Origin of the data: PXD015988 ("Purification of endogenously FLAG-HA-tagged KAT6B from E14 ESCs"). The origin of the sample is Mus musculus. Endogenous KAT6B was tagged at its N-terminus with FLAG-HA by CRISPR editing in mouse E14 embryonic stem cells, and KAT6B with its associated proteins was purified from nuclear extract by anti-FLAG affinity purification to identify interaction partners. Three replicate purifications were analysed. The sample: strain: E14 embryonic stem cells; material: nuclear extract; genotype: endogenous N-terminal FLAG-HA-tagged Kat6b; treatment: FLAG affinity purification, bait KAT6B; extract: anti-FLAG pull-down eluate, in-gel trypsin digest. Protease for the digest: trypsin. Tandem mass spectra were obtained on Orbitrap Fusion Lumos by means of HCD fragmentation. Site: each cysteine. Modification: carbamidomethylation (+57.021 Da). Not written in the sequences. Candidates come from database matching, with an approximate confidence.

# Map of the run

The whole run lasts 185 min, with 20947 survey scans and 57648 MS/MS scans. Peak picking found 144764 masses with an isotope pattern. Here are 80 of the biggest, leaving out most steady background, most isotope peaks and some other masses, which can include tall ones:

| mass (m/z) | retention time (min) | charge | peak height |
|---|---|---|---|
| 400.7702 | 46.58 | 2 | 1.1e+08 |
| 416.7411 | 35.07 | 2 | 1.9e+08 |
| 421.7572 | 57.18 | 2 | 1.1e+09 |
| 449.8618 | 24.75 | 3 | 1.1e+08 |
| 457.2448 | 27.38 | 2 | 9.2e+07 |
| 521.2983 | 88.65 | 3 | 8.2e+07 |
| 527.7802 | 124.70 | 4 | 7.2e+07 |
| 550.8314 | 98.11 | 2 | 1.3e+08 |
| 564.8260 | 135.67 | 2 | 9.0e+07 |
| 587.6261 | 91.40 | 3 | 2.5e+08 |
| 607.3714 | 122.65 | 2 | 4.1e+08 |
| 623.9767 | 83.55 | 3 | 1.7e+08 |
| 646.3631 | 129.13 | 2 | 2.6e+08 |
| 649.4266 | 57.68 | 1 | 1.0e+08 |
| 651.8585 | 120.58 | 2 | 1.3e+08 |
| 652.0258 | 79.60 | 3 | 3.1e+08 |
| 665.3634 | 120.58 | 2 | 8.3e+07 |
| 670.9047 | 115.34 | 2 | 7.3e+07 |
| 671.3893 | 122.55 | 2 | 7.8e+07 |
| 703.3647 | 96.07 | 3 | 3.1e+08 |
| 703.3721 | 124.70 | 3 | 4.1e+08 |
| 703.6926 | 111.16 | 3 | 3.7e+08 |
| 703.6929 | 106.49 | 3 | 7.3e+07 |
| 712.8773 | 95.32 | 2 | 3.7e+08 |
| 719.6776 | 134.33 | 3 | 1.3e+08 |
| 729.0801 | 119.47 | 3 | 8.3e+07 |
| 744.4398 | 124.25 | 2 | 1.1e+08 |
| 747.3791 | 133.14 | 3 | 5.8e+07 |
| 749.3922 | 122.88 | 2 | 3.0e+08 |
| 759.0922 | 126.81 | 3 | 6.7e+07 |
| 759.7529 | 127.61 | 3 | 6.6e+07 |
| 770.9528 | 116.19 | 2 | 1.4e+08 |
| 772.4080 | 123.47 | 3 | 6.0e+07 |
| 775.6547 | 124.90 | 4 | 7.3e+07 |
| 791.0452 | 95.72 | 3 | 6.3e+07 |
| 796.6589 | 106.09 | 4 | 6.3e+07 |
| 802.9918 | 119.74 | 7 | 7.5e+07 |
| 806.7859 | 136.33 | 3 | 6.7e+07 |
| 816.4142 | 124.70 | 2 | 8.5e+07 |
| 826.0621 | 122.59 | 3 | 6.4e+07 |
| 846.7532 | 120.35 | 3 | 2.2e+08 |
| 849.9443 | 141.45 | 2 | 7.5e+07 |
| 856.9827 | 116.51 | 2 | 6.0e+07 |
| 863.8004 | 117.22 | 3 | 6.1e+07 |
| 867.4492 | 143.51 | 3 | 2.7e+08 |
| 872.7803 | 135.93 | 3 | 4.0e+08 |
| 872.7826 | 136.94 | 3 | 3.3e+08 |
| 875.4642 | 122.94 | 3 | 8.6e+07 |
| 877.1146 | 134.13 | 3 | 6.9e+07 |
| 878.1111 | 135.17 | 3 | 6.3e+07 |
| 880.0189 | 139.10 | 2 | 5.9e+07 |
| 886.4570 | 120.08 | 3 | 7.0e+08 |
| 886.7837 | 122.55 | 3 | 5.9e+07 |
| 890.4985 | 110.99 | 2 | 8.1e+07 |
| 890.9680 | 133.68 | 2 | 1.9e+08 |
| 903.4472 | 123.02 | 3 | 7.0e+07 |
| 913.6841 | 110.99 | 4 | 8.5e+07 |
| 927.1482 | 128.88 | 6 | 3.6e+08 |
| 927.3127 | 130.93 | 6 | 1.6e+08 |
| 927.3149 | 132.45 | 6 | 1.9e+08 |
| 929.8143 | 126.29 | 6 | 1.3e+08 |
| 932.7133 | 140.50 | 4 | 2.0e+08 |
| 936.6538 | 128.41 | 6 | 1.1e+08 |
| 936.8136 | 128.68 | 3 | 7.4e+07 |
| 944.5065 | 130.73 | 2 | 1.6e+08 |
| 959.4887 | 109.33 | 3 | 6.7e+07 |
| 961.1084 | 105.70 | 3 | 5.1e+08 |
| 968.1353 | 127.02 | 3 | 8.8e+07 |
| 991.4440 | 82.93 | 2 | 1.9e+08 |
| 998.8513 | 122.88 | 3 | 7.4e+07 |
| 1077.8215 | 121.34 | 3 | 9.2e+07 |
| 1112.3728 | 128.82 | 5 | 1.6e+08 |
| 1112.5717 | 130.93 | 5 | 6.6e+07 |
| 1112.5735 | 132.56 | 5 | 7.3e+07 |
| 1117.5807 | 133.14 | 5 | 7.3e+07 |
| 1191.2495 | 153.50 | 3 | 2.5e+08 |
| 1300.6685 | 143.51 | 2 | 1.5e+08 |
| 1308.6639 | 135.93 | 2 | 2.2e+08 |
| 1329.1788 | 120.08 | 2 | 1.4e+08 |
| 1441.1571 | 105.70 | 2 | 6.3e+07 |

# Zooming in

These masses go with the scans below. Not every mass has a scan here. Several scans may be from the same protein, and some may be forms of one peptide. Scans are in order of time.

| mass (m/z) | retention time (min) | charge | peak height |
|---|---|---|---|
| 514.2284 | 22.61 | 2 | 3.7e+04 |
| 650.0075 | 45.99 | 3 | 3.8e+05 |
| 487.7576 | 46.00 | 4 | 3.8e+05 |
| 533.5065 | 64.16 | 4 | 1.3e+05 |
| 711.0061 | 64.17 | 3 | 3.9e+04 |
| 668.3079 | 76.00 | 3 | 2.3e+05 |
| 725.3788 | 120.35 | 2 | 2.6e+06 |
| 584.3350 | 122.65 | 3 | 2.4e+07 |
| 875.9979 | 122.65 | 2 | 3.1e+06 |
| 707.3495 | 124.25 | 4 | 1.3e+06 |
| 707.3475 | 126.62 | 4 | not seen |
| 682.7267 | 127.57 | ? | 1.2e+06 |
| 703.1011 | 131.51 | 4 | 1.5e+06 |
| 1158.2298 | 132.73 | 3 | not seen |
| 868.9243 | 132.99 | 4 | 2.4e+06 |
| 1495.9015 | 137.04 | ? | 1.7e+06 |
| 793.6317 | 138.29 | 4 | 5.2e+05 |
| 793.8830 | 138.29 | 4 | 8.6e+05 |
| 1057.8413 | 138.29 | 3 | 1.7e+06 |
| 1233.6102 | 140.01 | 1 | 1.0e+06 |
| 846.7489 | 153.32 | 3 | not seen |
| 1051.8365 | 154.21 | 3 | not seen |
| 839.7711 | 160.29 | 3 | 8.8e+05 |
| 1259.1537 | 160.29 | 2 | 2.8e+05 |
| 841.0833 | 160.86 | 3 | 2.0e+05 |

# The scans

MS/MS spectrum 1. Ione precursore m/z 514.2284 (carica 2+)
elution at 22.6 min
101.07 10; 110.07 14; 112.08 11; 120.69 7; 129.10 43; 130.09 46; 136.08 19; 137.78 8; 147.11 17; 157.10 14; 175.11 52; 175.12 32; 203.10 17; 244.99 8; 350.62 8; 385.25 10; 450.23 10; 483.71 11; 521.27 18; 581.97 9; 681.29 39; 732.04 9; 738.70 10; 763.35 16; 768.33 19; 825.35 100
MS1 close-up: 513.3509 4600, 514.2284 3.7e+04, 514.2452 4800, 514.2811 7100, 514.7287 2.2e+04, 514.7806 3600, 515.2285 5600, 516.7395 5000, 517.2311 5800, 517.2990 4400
Candidate sequences:
  TTGSCASTSR, probability 99%
Protein: E3 ubiquitin-protein ligase TRIP12 (Trip12, G5E870)
Matched peaks:
* 825.35 = y8
* 175.11 = a2
* 681.29 = y6
* 175.12 = y1
* 768.33 = y7
* 521.27 = y5
* 203.10 = b2
* 450.23 = y4

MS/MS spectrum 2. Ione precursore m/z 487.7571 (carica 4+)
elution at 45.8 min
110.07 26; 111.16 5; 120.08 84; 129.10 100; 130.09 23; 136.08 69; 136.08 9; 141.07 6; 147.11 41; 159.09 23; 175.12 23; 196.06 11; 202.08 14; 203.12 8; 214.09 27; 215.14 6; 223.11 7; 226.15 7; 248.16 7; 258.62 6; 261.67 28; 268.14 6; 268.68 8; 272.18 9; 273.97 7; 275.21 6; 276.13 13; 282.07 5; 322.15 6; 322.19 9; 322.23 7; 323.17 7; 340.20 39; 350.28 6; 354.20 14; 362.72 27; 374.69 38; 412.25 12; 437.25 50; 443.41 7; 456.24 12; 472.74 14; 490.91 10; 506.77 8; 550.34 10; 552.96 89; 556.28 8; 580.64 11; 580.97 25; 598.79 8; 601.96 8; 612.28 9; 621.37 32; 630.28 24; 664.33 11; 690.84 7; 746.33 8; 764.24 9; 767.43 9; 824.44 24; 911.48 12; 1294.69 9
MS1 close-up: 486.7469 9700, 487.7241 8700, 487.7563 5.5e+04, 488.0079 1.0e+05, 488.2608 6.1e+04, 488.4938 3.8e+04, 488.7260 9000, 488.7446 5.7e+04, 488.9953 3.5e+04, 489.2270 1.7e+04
Candidate sequences:
  KPNPLANSNTSGYSELKK, probability 99%
Protein: E3 ubiquitin-protein ligase TRIP12 (Trip12, G5E870)
Matched peaks:
* 129.10 = y1-H2O
* 136.08 = imm Y
* 437.25 = b4
* 147.11 = y1
* 340.20 = b3
* 621.37 = b6
* 824.44 = y7
* 130.09 = y1-NH3
* 911.48 = y8
* 456.24 = y8²⁺
* 664.33 = y12²⁺
* 550.34 = b5
* 322.19 = b3-H2O
* 767.43 = y6
* 598.79 = y11-NH3²⁺
* 506.77 = y9²⁺
* 690.84 = y13-H2O²⁺
* 226.15 = b2
* 323.17 = b3-NH3
* 275.21 = y2

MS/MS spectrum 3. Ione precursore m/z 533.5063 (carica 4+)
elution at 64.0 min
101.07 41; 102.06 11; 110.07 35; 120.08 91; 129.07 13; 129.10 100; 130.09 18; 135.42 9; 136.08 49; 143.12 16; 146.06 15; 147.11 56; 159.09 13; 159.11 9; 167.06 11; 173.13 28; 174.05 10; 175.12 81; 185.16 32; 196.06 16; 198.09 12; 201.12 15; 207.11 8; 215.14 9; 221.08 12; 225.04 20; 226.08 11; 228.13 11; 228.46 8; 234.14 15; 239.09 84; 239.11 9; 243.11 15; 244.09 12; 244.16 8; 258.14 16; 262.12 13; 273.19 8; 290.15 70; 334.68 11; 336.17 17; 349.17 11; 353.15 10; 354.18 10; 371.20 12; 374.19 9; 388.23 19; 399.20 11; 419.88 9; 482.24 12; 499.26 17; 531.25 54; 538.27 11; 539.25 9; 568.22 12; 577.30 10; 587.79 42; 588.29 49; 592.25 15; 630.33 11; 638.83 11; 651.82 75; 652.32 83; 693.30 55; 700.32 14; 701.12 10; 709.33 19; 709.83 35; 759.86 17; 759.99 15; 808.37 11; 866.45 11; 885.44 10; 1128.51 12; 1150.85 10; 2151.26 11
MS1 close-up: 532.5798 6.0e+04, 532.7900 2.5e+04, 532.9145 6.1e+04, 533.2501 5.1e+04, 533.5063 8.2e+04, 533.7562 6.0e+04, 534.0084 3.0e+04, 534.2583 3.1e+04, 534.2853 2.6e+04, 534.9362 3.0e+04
Candidate sequences:
  KGNAQNTDGAIWQWRDDR, probability 99%
Protein: E3 ubiquitin-protein ligase TRIP12 (Trip12, G5E870)
Matched peaks:
* 652.32 = y10²⁺+i
* 175.12 = y1
* 651.82 = y10²⁺
* 290.15 = y2
* 531.25 = y7²⁺
* 588.29 = y8²⁺+i
* 587.79 = y8²⁺
* 101.07 = imm Q
* 709.33 = y11²⁺
* 499.26 = b5
* 759.86 = y12²⁺
* 243.11 = GNA internal
* 700.32 = y11-H2O²⁺
* 159.09 = imm W
* 244.09 = DGA internal
* 482.24 = b5-NH3
* 371.20 = b4
* 808.37 = y13-NH3²⁺
* 349.17 = b7-NH3²⁺
* 354.18 = b4-NH3
* 374.19 = y5²⁺

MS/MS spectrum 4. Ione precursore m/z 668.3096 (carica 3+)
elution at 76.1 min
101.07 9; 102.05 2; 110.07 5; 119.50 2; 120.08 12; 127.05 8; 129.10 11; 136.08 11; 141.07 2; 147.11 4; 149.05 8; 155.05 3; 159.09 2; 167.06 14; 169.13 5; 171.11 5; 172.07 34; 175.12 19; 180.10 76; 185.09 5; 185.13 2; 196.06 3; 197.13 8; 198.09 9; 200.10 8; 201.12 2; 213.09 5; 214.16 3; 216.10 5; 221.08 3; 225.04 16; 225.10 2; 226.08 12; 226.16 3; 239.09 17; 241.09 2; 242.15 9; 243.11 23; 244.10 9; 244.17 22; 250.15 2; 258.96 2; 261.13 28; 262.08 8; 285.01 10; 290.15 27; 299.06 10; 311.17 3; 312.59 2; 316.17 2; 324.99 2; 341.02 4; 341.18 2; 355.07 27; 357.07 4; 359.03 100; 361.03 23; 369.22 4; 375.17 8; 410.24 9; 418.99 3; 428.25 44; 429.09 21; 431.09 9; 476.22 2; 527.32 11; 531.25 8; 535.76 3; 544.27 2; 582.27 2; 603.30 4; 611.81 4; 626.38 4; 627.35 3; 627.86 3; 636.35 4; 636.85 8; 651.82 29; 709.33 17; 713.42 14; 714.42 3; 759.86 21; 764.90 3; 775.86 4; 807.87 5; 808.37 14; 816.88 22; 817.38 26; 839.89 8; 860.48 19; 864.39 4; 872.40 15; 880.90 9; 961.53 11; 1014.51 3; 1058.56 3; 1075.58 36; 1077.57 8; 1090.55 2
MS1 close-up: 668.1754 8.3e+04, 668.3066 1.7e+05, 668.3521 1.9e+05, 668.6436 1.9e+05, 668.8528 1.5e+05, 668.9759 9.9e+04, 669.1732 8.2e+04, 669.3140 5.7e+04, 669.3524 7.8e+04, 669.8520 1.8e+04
Compared with scan 3, the neutral mass is about 128.09 Da lighter. Recurring here: scan 3's y1, y2, y7²⁺, y10²⁺, y11²⁺ and y12²⁺. Shifted by that mass: scan 3's b4 to 243.11 (b3 here).
Candidate sequences:
  GNAQNTDGAIWQWRDDR, probability 99%
Protein: E3 ubiquitin-protein ligase TRIP12 (Trip12, G5E870)
Matched peaks:
* 172.07 = b2
* 651.82 = y10²⁺
* 290.15 = y2
* 817.38 = y13²⁺+i
* 243.11 = b3
* 816.88 = y13²⁺
* 759.86 = y12²⁺
* 175.12 = y1
* 709.33 = y11²⁺
* 872.40 = y14-NH3²⁺
* 808.37 = y13-NH3²⁺
* 226.08 = b3-NH3
* 242.15 = GAI internal
* 101.07 = imm Q
* 531.25 = y7²⁺
* 807.87 = y13-H2O²⁺
* 155.05 = b2-NH3
* 159.09 = imm W
* 225.10 = b3-H2O

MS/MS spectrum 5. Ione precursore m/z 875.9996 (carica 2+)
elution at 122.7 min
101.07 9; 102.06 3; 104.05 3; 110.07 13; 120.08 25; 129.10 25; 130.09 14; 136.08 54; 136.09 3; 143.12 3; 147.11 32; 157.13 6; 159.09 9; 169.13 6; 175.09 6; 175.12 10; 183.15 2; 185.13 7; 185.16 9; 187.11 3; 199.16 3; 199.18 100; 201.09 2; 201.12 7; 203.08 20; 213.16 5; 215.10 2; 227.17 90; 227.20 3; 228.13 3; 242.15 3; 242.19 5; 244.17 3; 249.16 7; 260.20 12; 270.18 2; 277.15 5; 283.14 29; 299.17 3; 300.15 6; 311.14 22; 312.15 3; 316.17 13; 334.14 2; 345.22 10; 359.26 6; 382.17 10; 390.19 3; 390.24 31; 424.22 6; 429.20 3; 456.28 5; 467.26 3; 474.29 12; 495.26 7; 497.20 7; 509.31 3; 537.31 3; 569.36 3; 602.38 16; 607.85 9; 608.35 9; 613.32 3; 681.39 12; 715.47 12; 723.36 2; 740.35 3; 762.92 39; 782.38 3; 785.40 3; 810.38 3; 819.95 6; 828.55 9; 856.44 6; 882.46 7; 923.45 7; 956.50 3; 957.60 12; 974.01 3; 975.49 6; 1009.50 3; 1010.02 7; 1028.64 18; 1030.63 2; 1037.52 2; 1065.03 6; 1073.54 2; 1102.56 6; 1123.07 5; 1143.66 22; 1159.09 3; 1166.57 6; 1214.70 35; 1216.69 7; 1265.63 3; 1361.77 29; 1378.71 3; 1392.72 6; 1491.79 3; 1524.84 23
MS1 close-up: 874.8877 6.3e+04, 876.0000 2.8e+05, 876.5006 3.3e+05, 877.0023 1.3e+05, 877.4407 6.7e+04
Candidate sequences:
  IIYFADAELLKDVLK, probability 99%
Protein: E3 ubiquitin-protein ligase TRIP12 (Trip12, G5E870)
Matched peaks:
* 199.18 = a2
* 227.17 = b2
* 136.08 = imm Y
* 762.92 = y13²⁺
* 1214.70 = y11
* 147.11 = y1
* 390.24 = b3
* 283.14 = YF-CO internal
* 1361.77 = y12
* 120.08 = imm F
* 129.10 = y1-H2O
* 1524.84 = y13
* 311.14 = YF internal
* 1143.66 = y10
* 1028.64 = y9
* 602.38 = y5
* 130.09 = y1-NH3
* 715.47 = y6
* 957.60 = y8
* 474.29 = y4
* 260.20 = y2
* 681.39 = y12²⁺
* 382.17 = YFA internal
* 608.35 = b5
* 828.55 = y7
* 185.16 = VL-CO internal
* 607.85 = y11²⁺
* 495.26 = IYFA internal
* 249.16 = IY-CO internal
* 923.45 = b8
* 497.20 = YFAD internal
* 359.26 = y3
* 424.22 = IYF internal
* 1392.72 = b12
* 456.28 = y4-H2O
* 213.16 = VL internal
* 277.15 = IY internal
* 242.19 = y2-H2O
* 1491.79 = b13
* 187.11 = DV-CO internal
* 537.31 = b4
* 102.06 = imm E
* 429.20 = DAEL internal
* 509.31 = a4
* 334.14 = FAD internal
* 723.36 = b6
* 215.10 = DV internal
* 201.09 = AE internal

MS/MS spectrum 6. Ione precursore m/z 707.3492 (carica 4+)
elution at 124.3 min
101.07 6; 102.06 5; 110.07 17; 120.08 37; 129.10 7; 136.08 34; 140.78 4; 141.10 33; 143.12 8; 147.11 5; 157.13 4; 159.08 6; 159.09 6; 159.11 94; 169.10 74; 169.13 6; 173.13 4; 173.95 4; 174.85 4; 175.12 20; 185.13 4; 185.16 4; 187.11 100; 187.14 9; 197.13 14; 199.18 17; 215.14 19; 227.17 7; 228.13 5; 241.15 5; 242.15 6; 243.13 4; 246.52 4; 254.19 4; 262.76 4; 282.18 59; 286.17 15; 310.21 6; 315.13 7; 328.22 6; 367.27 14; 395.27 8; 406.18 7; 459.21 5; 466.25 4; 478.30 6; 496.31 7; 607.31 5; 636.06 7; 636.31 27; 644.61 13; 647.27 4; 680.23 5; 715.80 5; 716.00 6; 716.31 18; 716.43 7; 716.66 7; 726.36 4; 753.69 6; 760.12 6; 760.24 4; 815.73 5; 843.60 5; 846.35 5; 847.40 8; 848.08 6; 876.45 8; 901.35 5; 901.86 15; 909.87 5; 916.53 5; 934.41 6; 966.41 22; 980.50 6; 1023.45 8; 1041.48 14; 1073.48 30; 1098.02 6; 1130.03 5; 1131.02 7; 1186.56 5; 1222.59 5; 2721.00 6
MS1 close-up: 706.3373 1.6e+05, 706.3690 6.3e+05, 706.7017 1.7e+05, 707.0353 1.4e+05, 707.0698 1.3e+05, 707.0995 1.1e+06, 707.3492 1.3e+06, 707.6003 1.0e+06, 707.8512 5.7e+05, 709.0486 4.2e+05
Candidate sequences:
  SVVPALITLLQMEHNFDIM(ox)NHACR with an M+1 precursor, probability 99%
Protein: E3 ubiquitin-protein ligase TRIP12 (Trip12, G5E870)
Matched peaks:
* 187.11 = b2
* 159.11 = a2
* 169.10 = b2-H2O
* 282.18 = PAL internal
* 120.08 = imm F
* 1073.48 = y17²⁺
* 966.41 = y15²⁺
* 175.12 = y1
* 215.14 = IT internal
* 110.07 = imm H
* 199.18 = LI-CO internal
* 286.17 = b3
* 901.86 = y14-NH3²⁺+i
* 1041.48 = y17-CH4SO²⁺
* 197.13 = VP internal
* 644.61 = y15³⁺
* 187.14 = IT-CO internal
* 395.27 = PALI internal
* 847.40 = y21³⁺
* 227.17 = LI internal
* 406.18 = y3
* 496.31 = PALIT internal
* 310.21 = LIT-H2O internal
* 169.13 = VP-CO internal
* 242.15 = LQ internal
* 101.07 = imm Q
* 716.00 = y17³⁺
* 1098.02 = y18-CH4SO²⁺
* 328.22 = LIT internal
* 753.69 = y18³⁺
* 934.41 = y15-CH4SO²⁺
* 901.35 = y14-NH3²⁺
* 1186.56 = y19²⁺
* 1130.03 = y18²⁺
* 715.80 = y11²⁺
* 102.06 = imm E
* 459.21 = y7²⁺
* 909.87 = y14²⁺
* 647.27 = y10²⁺
* 185.13 = AL internal
* 157.13 = AL-CO internal

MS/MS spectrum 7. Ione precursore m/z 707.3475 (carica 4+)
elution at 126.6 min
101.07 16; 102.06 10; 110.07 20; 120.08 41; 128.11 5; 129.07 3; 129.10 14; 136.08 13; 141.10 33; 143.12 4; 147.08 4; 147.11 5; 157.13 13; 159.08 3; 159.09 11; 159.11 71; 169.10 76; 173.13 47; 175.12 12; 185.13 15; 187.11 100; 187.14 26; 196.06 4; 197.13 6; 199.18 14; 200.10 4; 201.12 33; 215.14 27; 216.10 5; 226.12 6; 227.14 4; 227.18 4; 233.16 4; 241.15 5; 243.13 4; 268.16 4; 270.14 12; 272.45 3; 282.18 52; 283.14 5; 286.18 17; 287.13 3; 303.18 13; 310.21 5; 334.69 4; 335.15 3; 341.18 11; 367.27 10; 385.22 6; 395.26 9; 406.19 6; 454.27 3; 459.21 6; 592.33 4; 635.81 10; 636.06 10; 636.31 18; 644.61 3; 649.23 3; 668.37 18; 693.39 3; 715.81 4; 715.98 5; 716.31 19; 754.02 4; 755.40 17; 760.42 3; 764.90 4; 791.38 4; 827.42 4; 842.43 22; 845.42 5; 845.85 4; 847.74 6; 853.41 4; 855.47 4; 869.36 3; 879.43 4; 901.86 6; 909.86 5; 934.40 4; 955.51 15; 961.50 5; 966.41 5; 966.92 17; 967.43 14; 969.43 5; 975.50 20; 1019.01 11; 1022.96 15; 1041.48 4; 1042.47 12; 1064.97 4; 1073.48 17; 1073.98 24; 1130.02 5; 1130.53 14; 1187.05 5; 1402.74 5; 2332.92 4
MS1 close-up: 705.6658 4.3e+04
Candidate sequences:
  SVVPALITLLQMEHNFDIM(ox)NHACR with an M+1 precursor, probability 70%
  SVVPALITLLQ(deam)MEHNFDIM(ox)NHACR, probability 10%
  anything else, probability 20%
Deamidation and a 13C precursor both add about 1 Da.
Protein: E3 ubiquitin-protein ligase TRIP12 (Trip12, G5E870), if the peptide is right
Matched peaks, assuming the first:
* 187.11 = b2
* 169.10 = b2-H2O
* 159.11 = a2
* 282.18 = PAL internal
* 120.08 = imm F
* 1073.98 = y17²⁺+i
* 110.07 = imm H
* 716.31 = y17³⁺+i
* 636.31 = y21⁴⁺+2i
* 286.18 = b3
* 1073.48 = y17²⁺
* 966.92 = y15²⁺+i
* 101.07 = imm Q
* 1022.96 = y16²⁺
* 1130.53 = y18²⁺+i
* 175.12 = y1
* 102.06 = imm E
* 636.06 = y21⁴⁺+i
* 635.81 = y21⁴⁺
* 395.26 = PALI internal
* 459.21 = y7²⁺
* 406.19 = y3
* 715.98 = y17³⁺
* 1130.02 = y18²⁺
* 909.86 = y14²⁺
* 966.41 = y15²⁺
* 715.81 = y11²⁺
* 1064.97 = y17-NH3²⁺
* 845.85 = y13²⁺
* 1041.48 = y17-CH4SO²⁺
* 268.16 = b3-H2O
* 853.41 = y7-CH4SO
* 791.38 = y19³⁺
* 644.61 = y15³⁺
* 335.15 = y2
* 454.27 = b5

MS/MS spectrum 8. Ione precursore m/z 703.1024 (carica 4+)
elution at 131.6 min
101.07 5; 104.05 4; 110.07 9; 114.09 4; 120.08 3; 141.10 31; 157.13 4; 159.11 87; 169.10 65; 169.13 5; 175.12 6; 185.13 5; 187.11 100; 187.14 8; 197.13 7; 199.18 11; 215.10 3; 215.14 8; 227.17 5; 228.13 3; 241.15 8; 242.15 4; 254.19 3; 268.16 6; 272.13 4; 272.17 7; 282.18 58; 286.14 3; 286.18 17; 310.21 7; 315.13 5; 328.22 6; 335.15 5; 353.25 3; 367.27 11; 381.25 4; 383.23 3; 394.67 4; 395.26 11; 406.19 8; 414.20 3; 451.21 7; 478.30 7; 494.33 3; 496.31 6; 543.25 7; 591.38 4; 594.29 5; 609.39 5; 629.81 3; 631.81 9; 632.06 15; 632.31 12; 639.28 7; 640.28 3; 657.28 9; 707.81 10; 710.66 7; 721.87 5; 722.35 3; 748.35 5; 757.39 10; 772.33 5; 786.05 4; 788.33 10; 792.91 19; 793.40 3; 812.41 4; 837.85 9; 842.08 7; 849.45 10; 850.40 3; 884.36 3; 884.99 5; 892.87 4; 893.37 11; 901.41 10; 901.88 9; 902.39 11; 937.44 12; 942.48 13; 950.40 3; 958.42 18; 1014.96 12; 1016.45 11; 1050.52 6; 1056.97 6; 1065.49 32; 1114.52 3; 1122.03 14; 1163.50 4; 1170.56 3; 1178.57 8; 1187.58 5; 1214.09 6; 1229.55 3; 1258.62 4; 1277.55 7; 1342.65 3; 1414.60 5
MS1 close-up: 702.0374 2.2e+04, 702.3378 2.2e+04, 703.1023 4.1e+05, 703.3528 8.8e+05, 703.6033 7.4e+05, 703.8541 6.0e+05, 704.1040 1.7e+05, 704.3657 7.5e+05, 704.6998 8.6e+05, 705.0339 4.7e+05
Candidate sequences:
  SVVPALITLLQMEHNFDIMNHACR, probability 99%
Protein: E3 ubiquitin-protein ligase TRIP12 (Trip12, G5E870)
Matched peaks:
* 187.11 = b2
* 159.11 = a2
* 169.10 = b2-H2O
* 282.18 = PAL internal
* 1065.49 = y17²⁺
* 958.42 = y15²⁺
* 286.18 = b3
* 632.06 = y21⁴⁺+i
* 1122.03 = y18²⁺
* 1014.96 = y16²⁺
* 632.31 = y21⁴⁺+2i
* 893.37 = y14-NH3²⁺
* 395.26 = PALI internal
* 199.18 = LI-CO internal
* 1016.45 = y8
* 788.33 = y6
* 707.81 = y11²⁺
* 901.41 = y7
* 110.07 = imm H
* 837.85 = y13²⁺
* 657.28 = y5
* 631.81 = y21⁴⁺
* 901.88 = y14²⁺
* 1178.57 = y19²⁺
* 215.14 = IT internal
* 406.19 = y3
* 187.14 = IT-CO internal
* 639.28 = y10²⁺
* 842.08 = y21³⁺
* 710.66 = y17³⁺
* 451.21 = y7²⁺
* 543.25 = y4
* 197.13 = VP internal
* 1277.55 = y10
* 310.21 = LIT-H2O internal
* 1056.97 = y17-NH3²⁺
* 328.22 = LIT internal
* 268.16 = b3-H2O
* 175.12 = y1
* 496.31 = PALIT internal
* 1214.09 = y20²⁺
* 748.35 = y18³⁺
* 609.39 = PALITL internal
* 169.13 = VP-CO internal
* 185.13 = AL internal
* 227.17 = LI internal
* 772.33 = y12²⁺
* 335.15 = y2
* 101.07 = imm Q
* 1414.60 = y11
* 786.05 = y19³⁺
* 272.13 = y4²⁺
* 157.13 = AL-CO internal
* 1163.50 = y9
* 892.87 = y14-H2O²⁺
* 394.67 = y6²⁺
* 381.25 = VPAL internal
* 242.15 = LQ internal
* 104.05 = imm M
* 383.23 = b4
* 120.08 = imm F

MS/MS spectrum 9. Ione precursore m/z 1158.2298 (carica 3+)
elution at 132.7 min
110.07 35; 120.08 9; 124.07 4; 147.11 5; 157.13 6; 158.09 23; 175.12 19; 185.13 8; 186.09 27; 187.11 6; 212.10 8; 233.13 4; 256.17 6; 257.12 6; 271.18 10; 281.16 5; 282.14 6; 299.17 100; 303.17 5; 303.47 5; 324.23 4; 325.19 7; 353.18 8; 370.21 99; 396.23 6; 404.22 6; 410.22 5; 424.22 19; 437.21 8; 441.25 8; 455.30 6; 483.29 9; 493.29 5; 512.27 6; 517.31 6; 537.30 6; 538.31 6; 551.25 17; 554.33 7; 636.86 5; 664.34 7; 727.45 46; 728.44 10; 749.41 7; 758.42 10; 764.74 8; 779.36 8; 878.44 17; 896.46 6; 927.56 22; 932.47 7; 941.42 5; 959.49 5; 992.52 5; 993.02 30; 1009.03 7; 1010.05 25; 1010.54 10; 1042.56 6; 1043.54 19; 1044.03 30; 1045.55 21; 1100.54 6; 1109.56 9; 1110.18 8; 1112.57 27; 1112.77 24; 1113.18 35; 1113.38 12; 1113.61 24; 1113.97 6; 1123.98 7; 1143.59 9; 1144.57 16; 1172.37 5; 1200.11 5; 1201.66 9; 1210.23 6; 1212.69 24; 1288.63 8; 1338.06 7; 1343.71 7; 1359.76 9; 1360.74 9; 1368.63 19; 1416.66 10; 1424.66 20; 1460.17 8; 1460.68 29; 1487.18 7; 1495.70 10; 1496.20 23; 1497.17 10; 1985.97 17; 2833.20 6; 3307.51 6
Candidate sequences:
  NALAIAANCCQSITPDEFHFVADSLPLLTQR, probability 90%
Protein: E3 ubiquitin-protein ligase TRIP12 (Trip12, G5E870)
Matched peaks:
* 299.17 = b3
* 370.21 = b4
* 727.45 = y6
* 110.07 = imm H
* 993.02 = y17²⁺
* 1044.03 = y18²⁺+i
* 186.09 = b2
* 1212.69 = y11
* 1113.61 = y10
* 158.09 = a2
* 1496.20 = y26²⁺+i
* 927.56 = y8
* 1424.66 = y24²⁺
* 1043.54 = y18²⁺
* 175.12 = y1
* 878.44 = y15-NH3²⁺
* 271.18 = a3
* 1495.70 = y26²⁺
* 1359.76 = y12
* 120.08 = imm F
* 1143.59 = y20²⁺
* 483.29 = b5
* 353.18 = b4-NH3
* 185.13 = AL internal
* 1460.17 = y25²⁺
* 554.33 = b6
* 1487.18 = y26-NH3²⁺
* 157.13 = AL-CO internal
* 404.22 = y3
* 537.30 = b6-NH3
* 282.14 = b3-NH3
* 257.12 = AAN internal
* 517.31 = y4
* 455.30 = a5
* 256.17 = ALA internal
* 303.17 = y2
* 281.16 = b3-H2O

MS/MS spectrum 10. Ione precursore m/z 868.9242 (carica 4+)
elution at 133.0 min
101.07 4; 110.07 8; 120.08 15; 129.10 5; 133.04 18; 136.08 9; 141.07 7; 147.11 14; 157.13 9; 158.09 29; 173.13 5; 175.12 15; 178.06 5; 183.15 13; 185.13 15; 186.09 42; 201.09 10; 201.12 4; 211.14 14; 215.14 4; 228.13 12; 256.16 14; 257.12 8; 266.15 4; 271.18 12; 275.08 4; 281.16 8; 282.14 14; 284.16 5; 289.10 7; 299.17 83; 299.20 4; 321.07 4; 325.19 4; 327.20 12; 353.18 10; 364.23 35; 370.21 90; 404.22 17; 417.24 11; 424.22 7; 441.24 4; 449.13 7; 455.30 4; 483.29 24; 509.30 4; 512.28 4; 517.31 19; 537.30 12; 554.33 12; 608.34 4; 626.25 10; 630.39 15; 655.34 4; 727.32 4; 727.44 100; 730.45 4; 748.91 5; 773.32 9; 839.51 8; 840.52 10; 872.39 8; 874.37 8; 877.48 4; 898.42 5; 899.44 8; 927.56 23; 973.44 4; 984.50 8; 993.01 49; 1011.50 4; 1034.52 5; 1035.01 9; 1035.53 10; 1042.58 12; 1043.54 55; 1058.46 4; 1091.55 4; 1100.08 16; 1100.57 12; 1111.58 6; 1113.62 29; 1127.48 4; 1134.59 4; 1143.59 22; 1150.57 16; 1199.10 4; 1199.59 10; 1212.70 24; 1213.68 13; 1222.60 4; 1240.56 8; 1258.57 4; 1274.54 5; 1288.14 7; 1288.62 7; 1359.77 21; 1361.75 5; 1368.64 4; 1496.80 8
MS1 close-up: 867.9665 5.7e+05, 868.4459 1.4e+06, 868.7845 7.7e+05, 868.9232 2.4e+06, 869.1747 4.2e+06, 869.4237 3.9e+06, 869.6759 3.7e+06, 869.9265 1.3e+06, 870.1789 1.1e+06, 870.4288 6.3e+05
The same neutral mass as scan 9, at another charge and at about the same time. Shared peaks include that scan's y6, y8, y10, y11, y12, y17²⁺, y18²⁺ and y20²⁺.
Candidate sequences:
  NALAIAANCCQSITPDEFHFVADSLPLLTQR, probability 90%
Protein: E3 ubiquitin-protein ligase TRIP12 (Trip12, G5E870)
Matched peaks:
* 727.44 = y6
* 370.21 = b4
* 299.17 = b3
* 1043.54 = y18²⁺
* 993.01 = y17²⁺
* 186.09 = b2
* 364.23 = y6²⁺
* 158.09 = a2
* 1113.62 = y10
* 1212.70 = y11
* 483.29 = b5
* 927.56 = y8
* 1143.59 = y20²⁺
* 1359.77 = y12
* 517.31 = y4
* 133.04 = imm C(cam)
* 404.22 = y3
* 1100.08 = y19²⁺
* 185.13 = AL internal
* 630.39 = y5
* 175.12 = y1
* 120.08 = imm F
* 211.14 = LP internal
* 256.16 = ALA internal
* 282.14 = b3-NH3
* 183.15 = LP-CO internal
* 271.18 = a3
* 1042.58 = y9
* 537.30 = b6-NH3
* 554.33 = b6
* 327.20 = AIAA internal
* 626.25 = PDEFH internal
* 840.52 = y7
* 353.18 = b4-NH3
* 157.13 = AL-CO internal
* 773.32 = PDEFHF internal
* 1035.01 = y18-NH3²⁺
* 984.50 = y17-NH3²⁺
* 257.12 = AAN internal
* 1496.80 = y13
* 899.44 = b9
* 281.16 = b3-H2O
* 110.07 = imm H
* 449.13 = CCQ internal
* 289.10 = CQ internal
* 173.13 = SI-CO internal
* 1034.52 = y18-H2O²⁺
* 1274.54 = b12
* 748.91 = y13²⁺
* 608.34 = b7-NH3
* 1134.59 = y20-H2O²⁺
* 1199.10 = y21-NH3²⁺
* 101.07 = imm Q
* 455.30 = a5
* 321.07 = CC internal
* 1091.55 = y19-NH3²⁺
* 275.08 = NC internal
* 215.14 = IT internal
* 201.12 = SI internal

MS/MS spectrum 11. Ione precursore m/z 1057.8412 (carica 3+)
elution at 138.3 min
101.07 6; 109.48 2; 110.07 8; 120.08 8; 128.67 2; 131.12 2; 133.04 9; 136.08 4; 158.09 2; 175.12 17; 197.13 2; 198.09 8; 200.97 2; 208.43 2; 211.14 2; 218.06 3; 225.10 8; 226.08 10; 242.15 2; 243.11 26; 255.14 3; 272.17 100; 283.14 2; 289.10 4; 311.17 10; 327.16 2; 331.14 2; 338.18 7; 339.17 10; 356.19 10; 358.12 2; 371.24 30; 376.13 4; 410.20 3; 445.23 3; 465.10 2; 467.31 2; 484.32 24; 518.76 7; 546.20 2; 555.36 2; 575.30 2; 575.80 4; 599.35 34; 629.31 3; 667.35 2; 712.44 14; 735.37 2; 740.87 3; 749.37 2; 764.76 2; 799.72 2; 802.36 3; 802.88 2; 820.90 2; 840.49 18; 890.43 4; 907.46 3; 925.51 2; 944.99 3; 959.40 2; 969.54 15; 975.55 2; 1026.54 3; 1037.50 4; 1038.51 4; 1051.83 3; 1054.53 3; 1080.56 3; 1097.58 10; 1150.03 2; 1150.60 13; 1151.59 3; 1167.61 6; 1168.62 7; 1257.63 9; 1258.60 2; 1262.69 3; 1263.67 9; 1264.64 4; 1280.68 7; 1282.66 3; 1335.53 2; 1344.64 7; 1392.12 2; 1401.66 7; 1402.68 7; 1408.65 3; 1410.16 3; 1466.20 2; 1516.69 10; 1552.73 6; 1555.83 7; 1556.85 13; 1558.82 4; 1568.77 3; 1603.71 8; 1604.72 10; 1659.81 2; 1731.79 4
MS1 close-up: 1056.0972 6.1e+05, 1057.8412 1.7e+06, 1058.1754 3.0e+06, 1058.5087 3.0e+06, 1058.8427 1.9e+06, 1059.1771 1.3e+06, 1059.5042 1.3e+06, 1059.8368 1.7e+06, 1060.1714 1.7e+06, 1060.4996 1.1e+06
Candidate sequences:
  QNIAETLHFLLCGASN(deam)GSCQEQIDLVPR, probability 95%
Protein: E3 ubiquitin-protein ligase TRIP12 (Trip12, G5E870)
Matched peaks:
* 272.17 = y2
* 599.35 = y5
* 371.24 = y3
* 243.11 = b2
* 484.32 = y4
* 840.49 = y7
* 175.12 = y1
* 969.54 = y8
* 712.44 = y6
* 1150.60 = b10-NH3
* 1097.58 = y9
* 226.08 = b2-NH3
* 1604.72 = y14+i
* 339.17 = b3-NH3
* 356.19 = b3
* 1516.69 = y13
* 1257.63 = y10
* 1263.67 = b11-NH3
* 133.04 = imm C(cam)
* 225.10 = b2-H2O
* 1603.71 = y14
* 110.07 = imm H
* 120.08 = imm F
* 338.18 = b3-H2O
* 1168.62 = b10+i
* 1280.68 = b11
* 518.76 = b9-H2O²⁺
* 1401.66 = y12
* 1344.64 = y11
* 101.07 = a1
* 1167.61 = b10
* 1731.79 = y16
* 575.80 = b10-NH3²⁺
* 376.13 = SCQ internal
* 1038.51 = b9-NH3+i
* 890.43 = b8-NH3
* 1037.50 = b9-NH3
* 907.46 = b8
* 218.06 = CG internal
* 1051.83 = p-H2O³⁺
* 255.14 = y2-NH3
* 1408.65 = y25²⁺
* 445.23 = b8-H2O²⁺
* 1568.77 = b14
* 410.20 = b4-NH3
* 1262.69 = b11-H2O
* 629.31 = y10²⁺
* 1054.53 = b9
* 802.36 = y14²⁺
* 1080.56 = y9-NH3
* 1026.54 = a9
* 740.87 = b13-NH3²⁺
* 546.20 = CQEQ internal
* 197.13 = VP internal
* 575.30 = b10-H2O²⁺
* 358.12 = SCQ-H2O internal
* 1392.12 = b25-H2O²⁺
* 749.37 = b13²⁺
* 242.15 = QI internal
* 158.09 = y1-NH3
* 331.14 = LCG internal

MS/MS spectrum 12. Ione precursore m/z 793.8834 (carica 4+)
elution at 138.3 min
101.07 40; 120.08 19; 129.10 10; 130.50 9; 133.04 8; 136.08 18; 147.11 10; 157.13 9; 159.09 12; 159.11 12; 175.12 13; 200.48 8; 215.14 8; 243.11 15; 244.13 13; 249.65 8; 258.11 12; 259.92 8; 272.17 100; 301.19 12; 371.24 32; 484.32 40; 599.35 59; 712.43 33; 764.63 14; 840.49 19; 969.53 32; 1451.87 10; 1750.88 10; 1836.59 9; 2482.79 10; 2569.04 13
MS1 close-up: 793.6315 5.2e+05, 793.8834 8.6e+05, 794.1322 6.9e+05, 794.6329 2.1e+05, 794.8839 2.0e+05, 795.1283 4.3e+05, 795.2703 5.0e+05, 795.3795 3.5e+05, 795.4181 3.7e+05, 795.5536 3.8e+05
Candidate sequences:
  QNIAETLHFLLCGASN(deam)GSCQEQIDLVPR with an M+1 precursor, probability 85%
  anything else, probability 15%
Protein: E3 ubiquitin-protein ligase TRIP12 (Trip12, G5E870)
Matched peaks:
* 272.17 = y2
* 599.35 = y5
* 101.07 = a1
* 484.32 = y4
* 712.43 = y6
* 371.24 = y3
* 969.53 = y8
* 120.08 = imm F
* 840.49 = y7
* 243.11 = b2
* 175.12 = y1
* 258.11 = QE internal
* 133.04 = imm C(cam)
* 215.14 = TL internal

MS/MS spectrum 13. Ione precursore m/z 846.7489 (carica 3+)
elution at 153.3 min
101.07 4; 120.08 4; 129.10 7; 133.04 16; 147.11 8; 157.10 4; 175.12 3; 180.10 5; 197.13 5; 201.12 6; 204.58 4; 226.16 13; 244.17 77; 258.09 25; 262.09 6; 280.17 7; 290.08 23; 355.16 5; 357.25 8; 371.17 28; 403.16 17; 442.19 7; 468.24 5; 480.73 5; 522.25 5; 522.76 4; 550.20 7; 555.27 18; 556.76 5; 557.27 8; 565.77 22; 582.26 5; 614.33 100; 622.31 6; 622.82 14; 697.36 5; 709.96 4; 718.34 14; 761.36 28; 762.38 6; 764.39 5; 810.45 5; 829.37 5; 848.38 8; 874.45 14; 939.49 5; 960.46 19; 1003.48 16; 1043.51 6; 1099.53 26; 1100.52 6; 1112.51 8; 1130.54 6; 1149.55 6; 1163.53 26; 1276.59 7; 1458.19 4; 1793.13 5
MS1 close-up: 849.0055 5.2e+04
Candidate sequences:
  SPQELYELTSLICELM(ox)PCLPK with an M+1 precursor, probability 99%
Protein: E3 ubiquitin-protein ligase TRIP12 (Trip12, G5E870)
Matched peaks:
* 614.33 = y5
* 244.17 = y2
* 371.17 = PCL internal
* 761.36 = y6
* 1163.53 = y9
* 258.09 = PC internal
* 290.08 = CE internal
* 960.46 = b8
* 555.27 = b5
* 403.16 = ICE internal
* 133.04 = imm C(cam)
* 1003.48 = y8
* 718.34 = b6
* 874.45 = y7
* 226.16 = y2-H2O
* 357.25 = y3
* 147.11 = y1
* 550.20 = CELM(ox) internal
* 442.19 = b4
* 1276.59 = y10
* 129.10 = y1-H2O
* 262.09 = CE-CO internal
* 1043.51 = b9-H2O
* 1130.54 = b10-H2O
* 201.12 = SL internal
* 829.37 = b7-H2O
* 468.24 = PQEL internal
* 939.49 = y8-CH4SO
* 355.16 = PQE internal
* 582.26 = y9²⁺
* 810.45 = y7-CH4SO
* 697.36 = y6-CH4SO
* 101.07 = imm Q
* 157.10 = a2

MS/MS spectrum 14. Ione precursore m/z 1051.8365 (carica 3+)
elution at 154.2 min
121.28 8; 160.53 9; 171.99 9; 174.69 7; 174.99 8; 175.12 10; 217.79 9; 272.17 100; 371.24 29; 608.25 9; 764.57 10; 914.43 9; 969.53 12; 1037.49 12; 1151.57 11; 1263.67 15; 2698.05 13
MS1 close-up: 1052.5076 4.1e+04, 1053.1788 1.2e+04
Against scan 11, this peptide measures about 18.01 Da lighter. Recurring here: scan 11's y1, y2, y3 and y8.
Candidate sequences:
  (pyro)-QNIAETLHFLLCGASNGSCQEQIDLVPR, probability 60%
  anything else, probability 40%
Protein: E3 ubiquitin-protein ligase TRIP12 (Trip12, G5E870), if the peptide is right
Matched peaks:
* 272.17 = y2
* 371.24 = y3
* 1263.67 = b11
* 1037.49 = b9
* 969.53 = y8
* 175.12 = y1

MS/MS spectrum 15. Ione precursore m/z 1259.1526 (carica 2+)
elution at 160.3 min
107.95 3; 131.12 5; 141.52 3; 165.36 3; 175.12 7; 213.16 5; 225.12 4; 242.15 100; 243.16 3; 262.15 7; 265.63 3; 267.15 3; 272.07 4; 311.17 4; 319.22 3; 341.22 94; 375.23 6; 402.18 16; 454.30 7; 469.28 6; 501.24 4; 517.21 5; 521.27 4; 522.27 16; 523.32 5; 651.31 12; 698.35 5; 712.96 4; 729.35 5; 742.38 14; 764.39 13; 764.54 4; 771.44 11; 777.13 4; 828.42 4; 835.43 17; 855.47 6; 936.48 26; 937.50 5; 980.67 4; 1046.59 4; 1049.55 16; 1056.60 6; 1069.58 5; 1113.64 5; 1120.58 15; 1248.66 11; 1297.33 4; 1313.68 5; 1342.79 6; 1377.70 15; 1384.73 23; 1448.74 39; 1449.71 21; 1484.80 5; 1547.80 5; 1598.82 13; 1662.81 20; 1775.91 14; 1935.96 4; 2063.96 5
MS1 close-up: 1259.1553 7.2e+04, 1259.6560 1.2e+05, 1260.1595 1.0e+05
Candidate sequences:
  LQVIQCIDVAEQALTALEM(ox)LSR, probability 99%
Protein: E3 ubiquitin-protein ligase TRIP12 (Trip12, G5E870)
Matched peaks:
* 242.15 = b2
* 341.22 = b3
* 1448.74 = y13
* 936.48 = y8
* 1384.73 = y13-CH4SO
* 1662.81 = y15
* 835.43 = y7
* 402.18 = IQC internal
* 1049.55 = y9
* 522.27 = y4
* 1377.70 = y12
* 1120.58 = y10
* 1775.91 = y16
* 742.38 = b6
* 764.39 = y6
* 651.31 = y5
* 1248.66 = y11
* 454.30 = b4
* 175.12 = y1
* 262.15 = y2
* 469.28 = QVIQ internal
* 1056.60 = y10-CH4SO
* 375.23 = y3
* 855.47 = b7
* 1069.58 = b9
* 1547.80 = y14
* 213.16 = VI internal
* 2063.96 = y18
* 501.24 = VIQC internal
* 1935.96 = y17
* 225.12 = b2-NH3

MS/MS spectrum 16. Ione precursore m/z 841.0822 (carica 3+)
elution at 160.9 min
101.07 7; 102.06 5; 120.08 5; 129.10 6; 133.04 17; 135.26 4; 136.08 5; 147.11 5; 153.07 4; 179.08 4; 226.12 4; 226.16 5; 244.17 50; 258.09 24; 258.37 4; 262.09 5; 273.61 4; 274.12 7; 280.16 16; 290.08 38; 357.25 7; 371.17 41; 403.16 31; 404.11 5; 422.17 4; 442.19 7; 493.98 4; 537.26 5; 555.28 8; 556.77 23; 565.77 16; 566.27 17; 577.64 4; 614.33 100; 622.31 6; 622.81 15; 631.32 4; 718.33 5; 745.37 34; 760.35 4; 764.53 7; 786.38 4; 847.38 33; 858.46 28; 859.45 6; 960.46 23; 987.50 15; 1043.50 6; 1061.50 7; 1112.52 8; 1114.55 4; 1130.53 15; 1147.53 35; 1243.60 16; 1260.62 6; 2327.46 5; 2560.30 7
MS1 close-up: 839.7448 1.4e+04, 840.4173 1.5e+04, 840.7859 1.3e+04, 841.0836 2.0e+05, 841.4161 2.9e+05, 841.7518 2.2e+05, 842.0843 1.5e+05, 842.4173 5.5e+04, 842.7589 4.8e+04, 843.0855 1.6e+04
Candidate sequences:
  SPQELYELTSLICELMPCLPK, probability 99%
Protein: E3 ubiquitin-protein ligase TRIP12 (Trip12, G5E870)
Matched peaks:
* 614.33 = y5
* 244.17 = y2
* 371.17 = PCL internal
* 290.08 = CE internal
* 1147.53 = y9
* 745.37 = y6
* 847.38 = b7
* 403.16 = ICE internal
* 858.46 = y7
* 258.09 = PC internal
* 960.46 = b8
* 133.04 = imm C(cam)
* 1243.60 = b11-H2O
* 1130.53 = b10-H2O
* 987.50 = y8
* 555.28 = b5
* 357.25 = y3
* 1061.50 = b9
* 442.19 = b4
* 274.12 = IC internal
* 101.07 = imm Q
* 129.10 = y1-H2O
* 1043.50 = b9-H2O
* 1260.62 = y10
* 537.26 = b5-H2O
* 102.06 = imm E
* 147.11 = y1
* 226.16 = y2-H2O
* 262.09 = CE-CO internal
* 718.33 = b6
* 136.08 = imm Y
* 226.12 = PQ internal
* 760.35 = PQELYE internal

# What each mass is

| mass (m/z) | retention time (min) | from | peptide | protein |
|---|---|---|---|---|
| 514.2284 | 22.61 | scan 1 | TTGSCASTSR | Trip12 |
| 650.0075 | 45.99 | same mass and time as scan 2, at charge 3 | KPNPLANSNTSGYSELKK | Trip12 |
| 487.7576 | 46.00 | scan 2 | KPNPLANSNTSGYSELKK | Trip12 |
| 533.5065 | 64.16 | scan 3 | KGNAQNTDGAIWQWRDDR | Trip12 |
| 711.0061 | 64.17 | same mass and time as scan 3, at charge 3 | KGNAQNTDGAIWQWRDDR | Trip12 |
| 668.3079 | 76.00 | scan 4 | GNAQNTDGAIWQWRDDR | Trip12 |
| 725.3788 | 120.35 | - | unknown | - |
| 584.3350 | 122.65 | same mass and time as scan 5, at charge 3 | IIYFADAELLKDVLK | Trip12 |
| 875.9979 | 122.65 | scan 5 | IIYFADAELLKDVLK | Trip12 |
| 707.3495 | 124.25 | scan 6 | SVVPALITLLQMEHNFDIM(ox)NHACR with an M+1 precursor | Trip12 |
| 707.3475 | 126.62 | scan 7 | SVVPALITLLQMEHNFDIM(ox)NHACR with an M+1 precursor (uncertain) | Trip12, if the peptide is right |
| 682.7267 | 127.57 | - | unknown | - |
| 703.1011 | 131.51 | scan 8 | SVVPALITLLQMEHNFDIMNHACR | Trip12 |
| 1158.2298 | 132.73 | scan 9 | NALAIAANCCQSITPDEFHFVADSLPLLTQR | Trip12 |
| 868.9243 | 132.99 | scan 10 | NALAIAANCCQSITPDEFHFVADSLPLLTQR | Trip12 |
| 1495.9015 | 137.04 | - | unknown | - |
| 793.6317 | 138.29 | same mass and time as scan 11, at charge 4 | QNIAETLHFLLCGASN(deam)GSCQEQIDLVPR | Trip12 |
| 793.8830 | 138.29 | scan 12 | QNIAETLHFLLCGASN(deam)GSCQEQIDLVPR with an M+1 precursor | Trip12 |
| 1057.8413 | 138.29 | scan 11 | QNIAETLHFLLCGASN(deam)GSCQEQIDLVPR | Trip12 |
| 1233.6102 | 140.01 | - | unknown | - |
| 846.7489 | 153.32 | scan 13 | SPQELYELTSLICELM(ox)PCLPK with an M+1 precursor | Trip12 |
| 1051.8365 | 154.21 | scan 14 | (pyro)-QNIAETLHFLLCGASNGSCQEQIDLVPR (uncertain) | Trip12, if the peptide is right |
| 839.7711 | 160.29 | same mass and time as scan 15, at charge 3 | LQVIQCIDVAEQALTALEM(ox)LSR | Trip12 |
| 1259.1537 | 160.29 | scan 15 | LQVIQCIDVAEQALTALEM(ox)LSR | Trip12 |
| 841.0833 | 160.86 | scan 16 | SPQELYELTSLICELMPCLPK | Trip12 |

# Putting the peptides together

- Scans 1, 2, 3, 4, 5, 6, 8, 9, 10, 11, 12, 13, 15 and 16: 10 peptides of E3 ubiquitin-protein ligase TRIP12 (Trip12, G5E870). These scans cover residues 328-337, 486-509, 536-557, 586-616, 698-746, 758-775, 832-849 and 898-912 of its 2025 residues. Scans 7 and 14 may belong here too.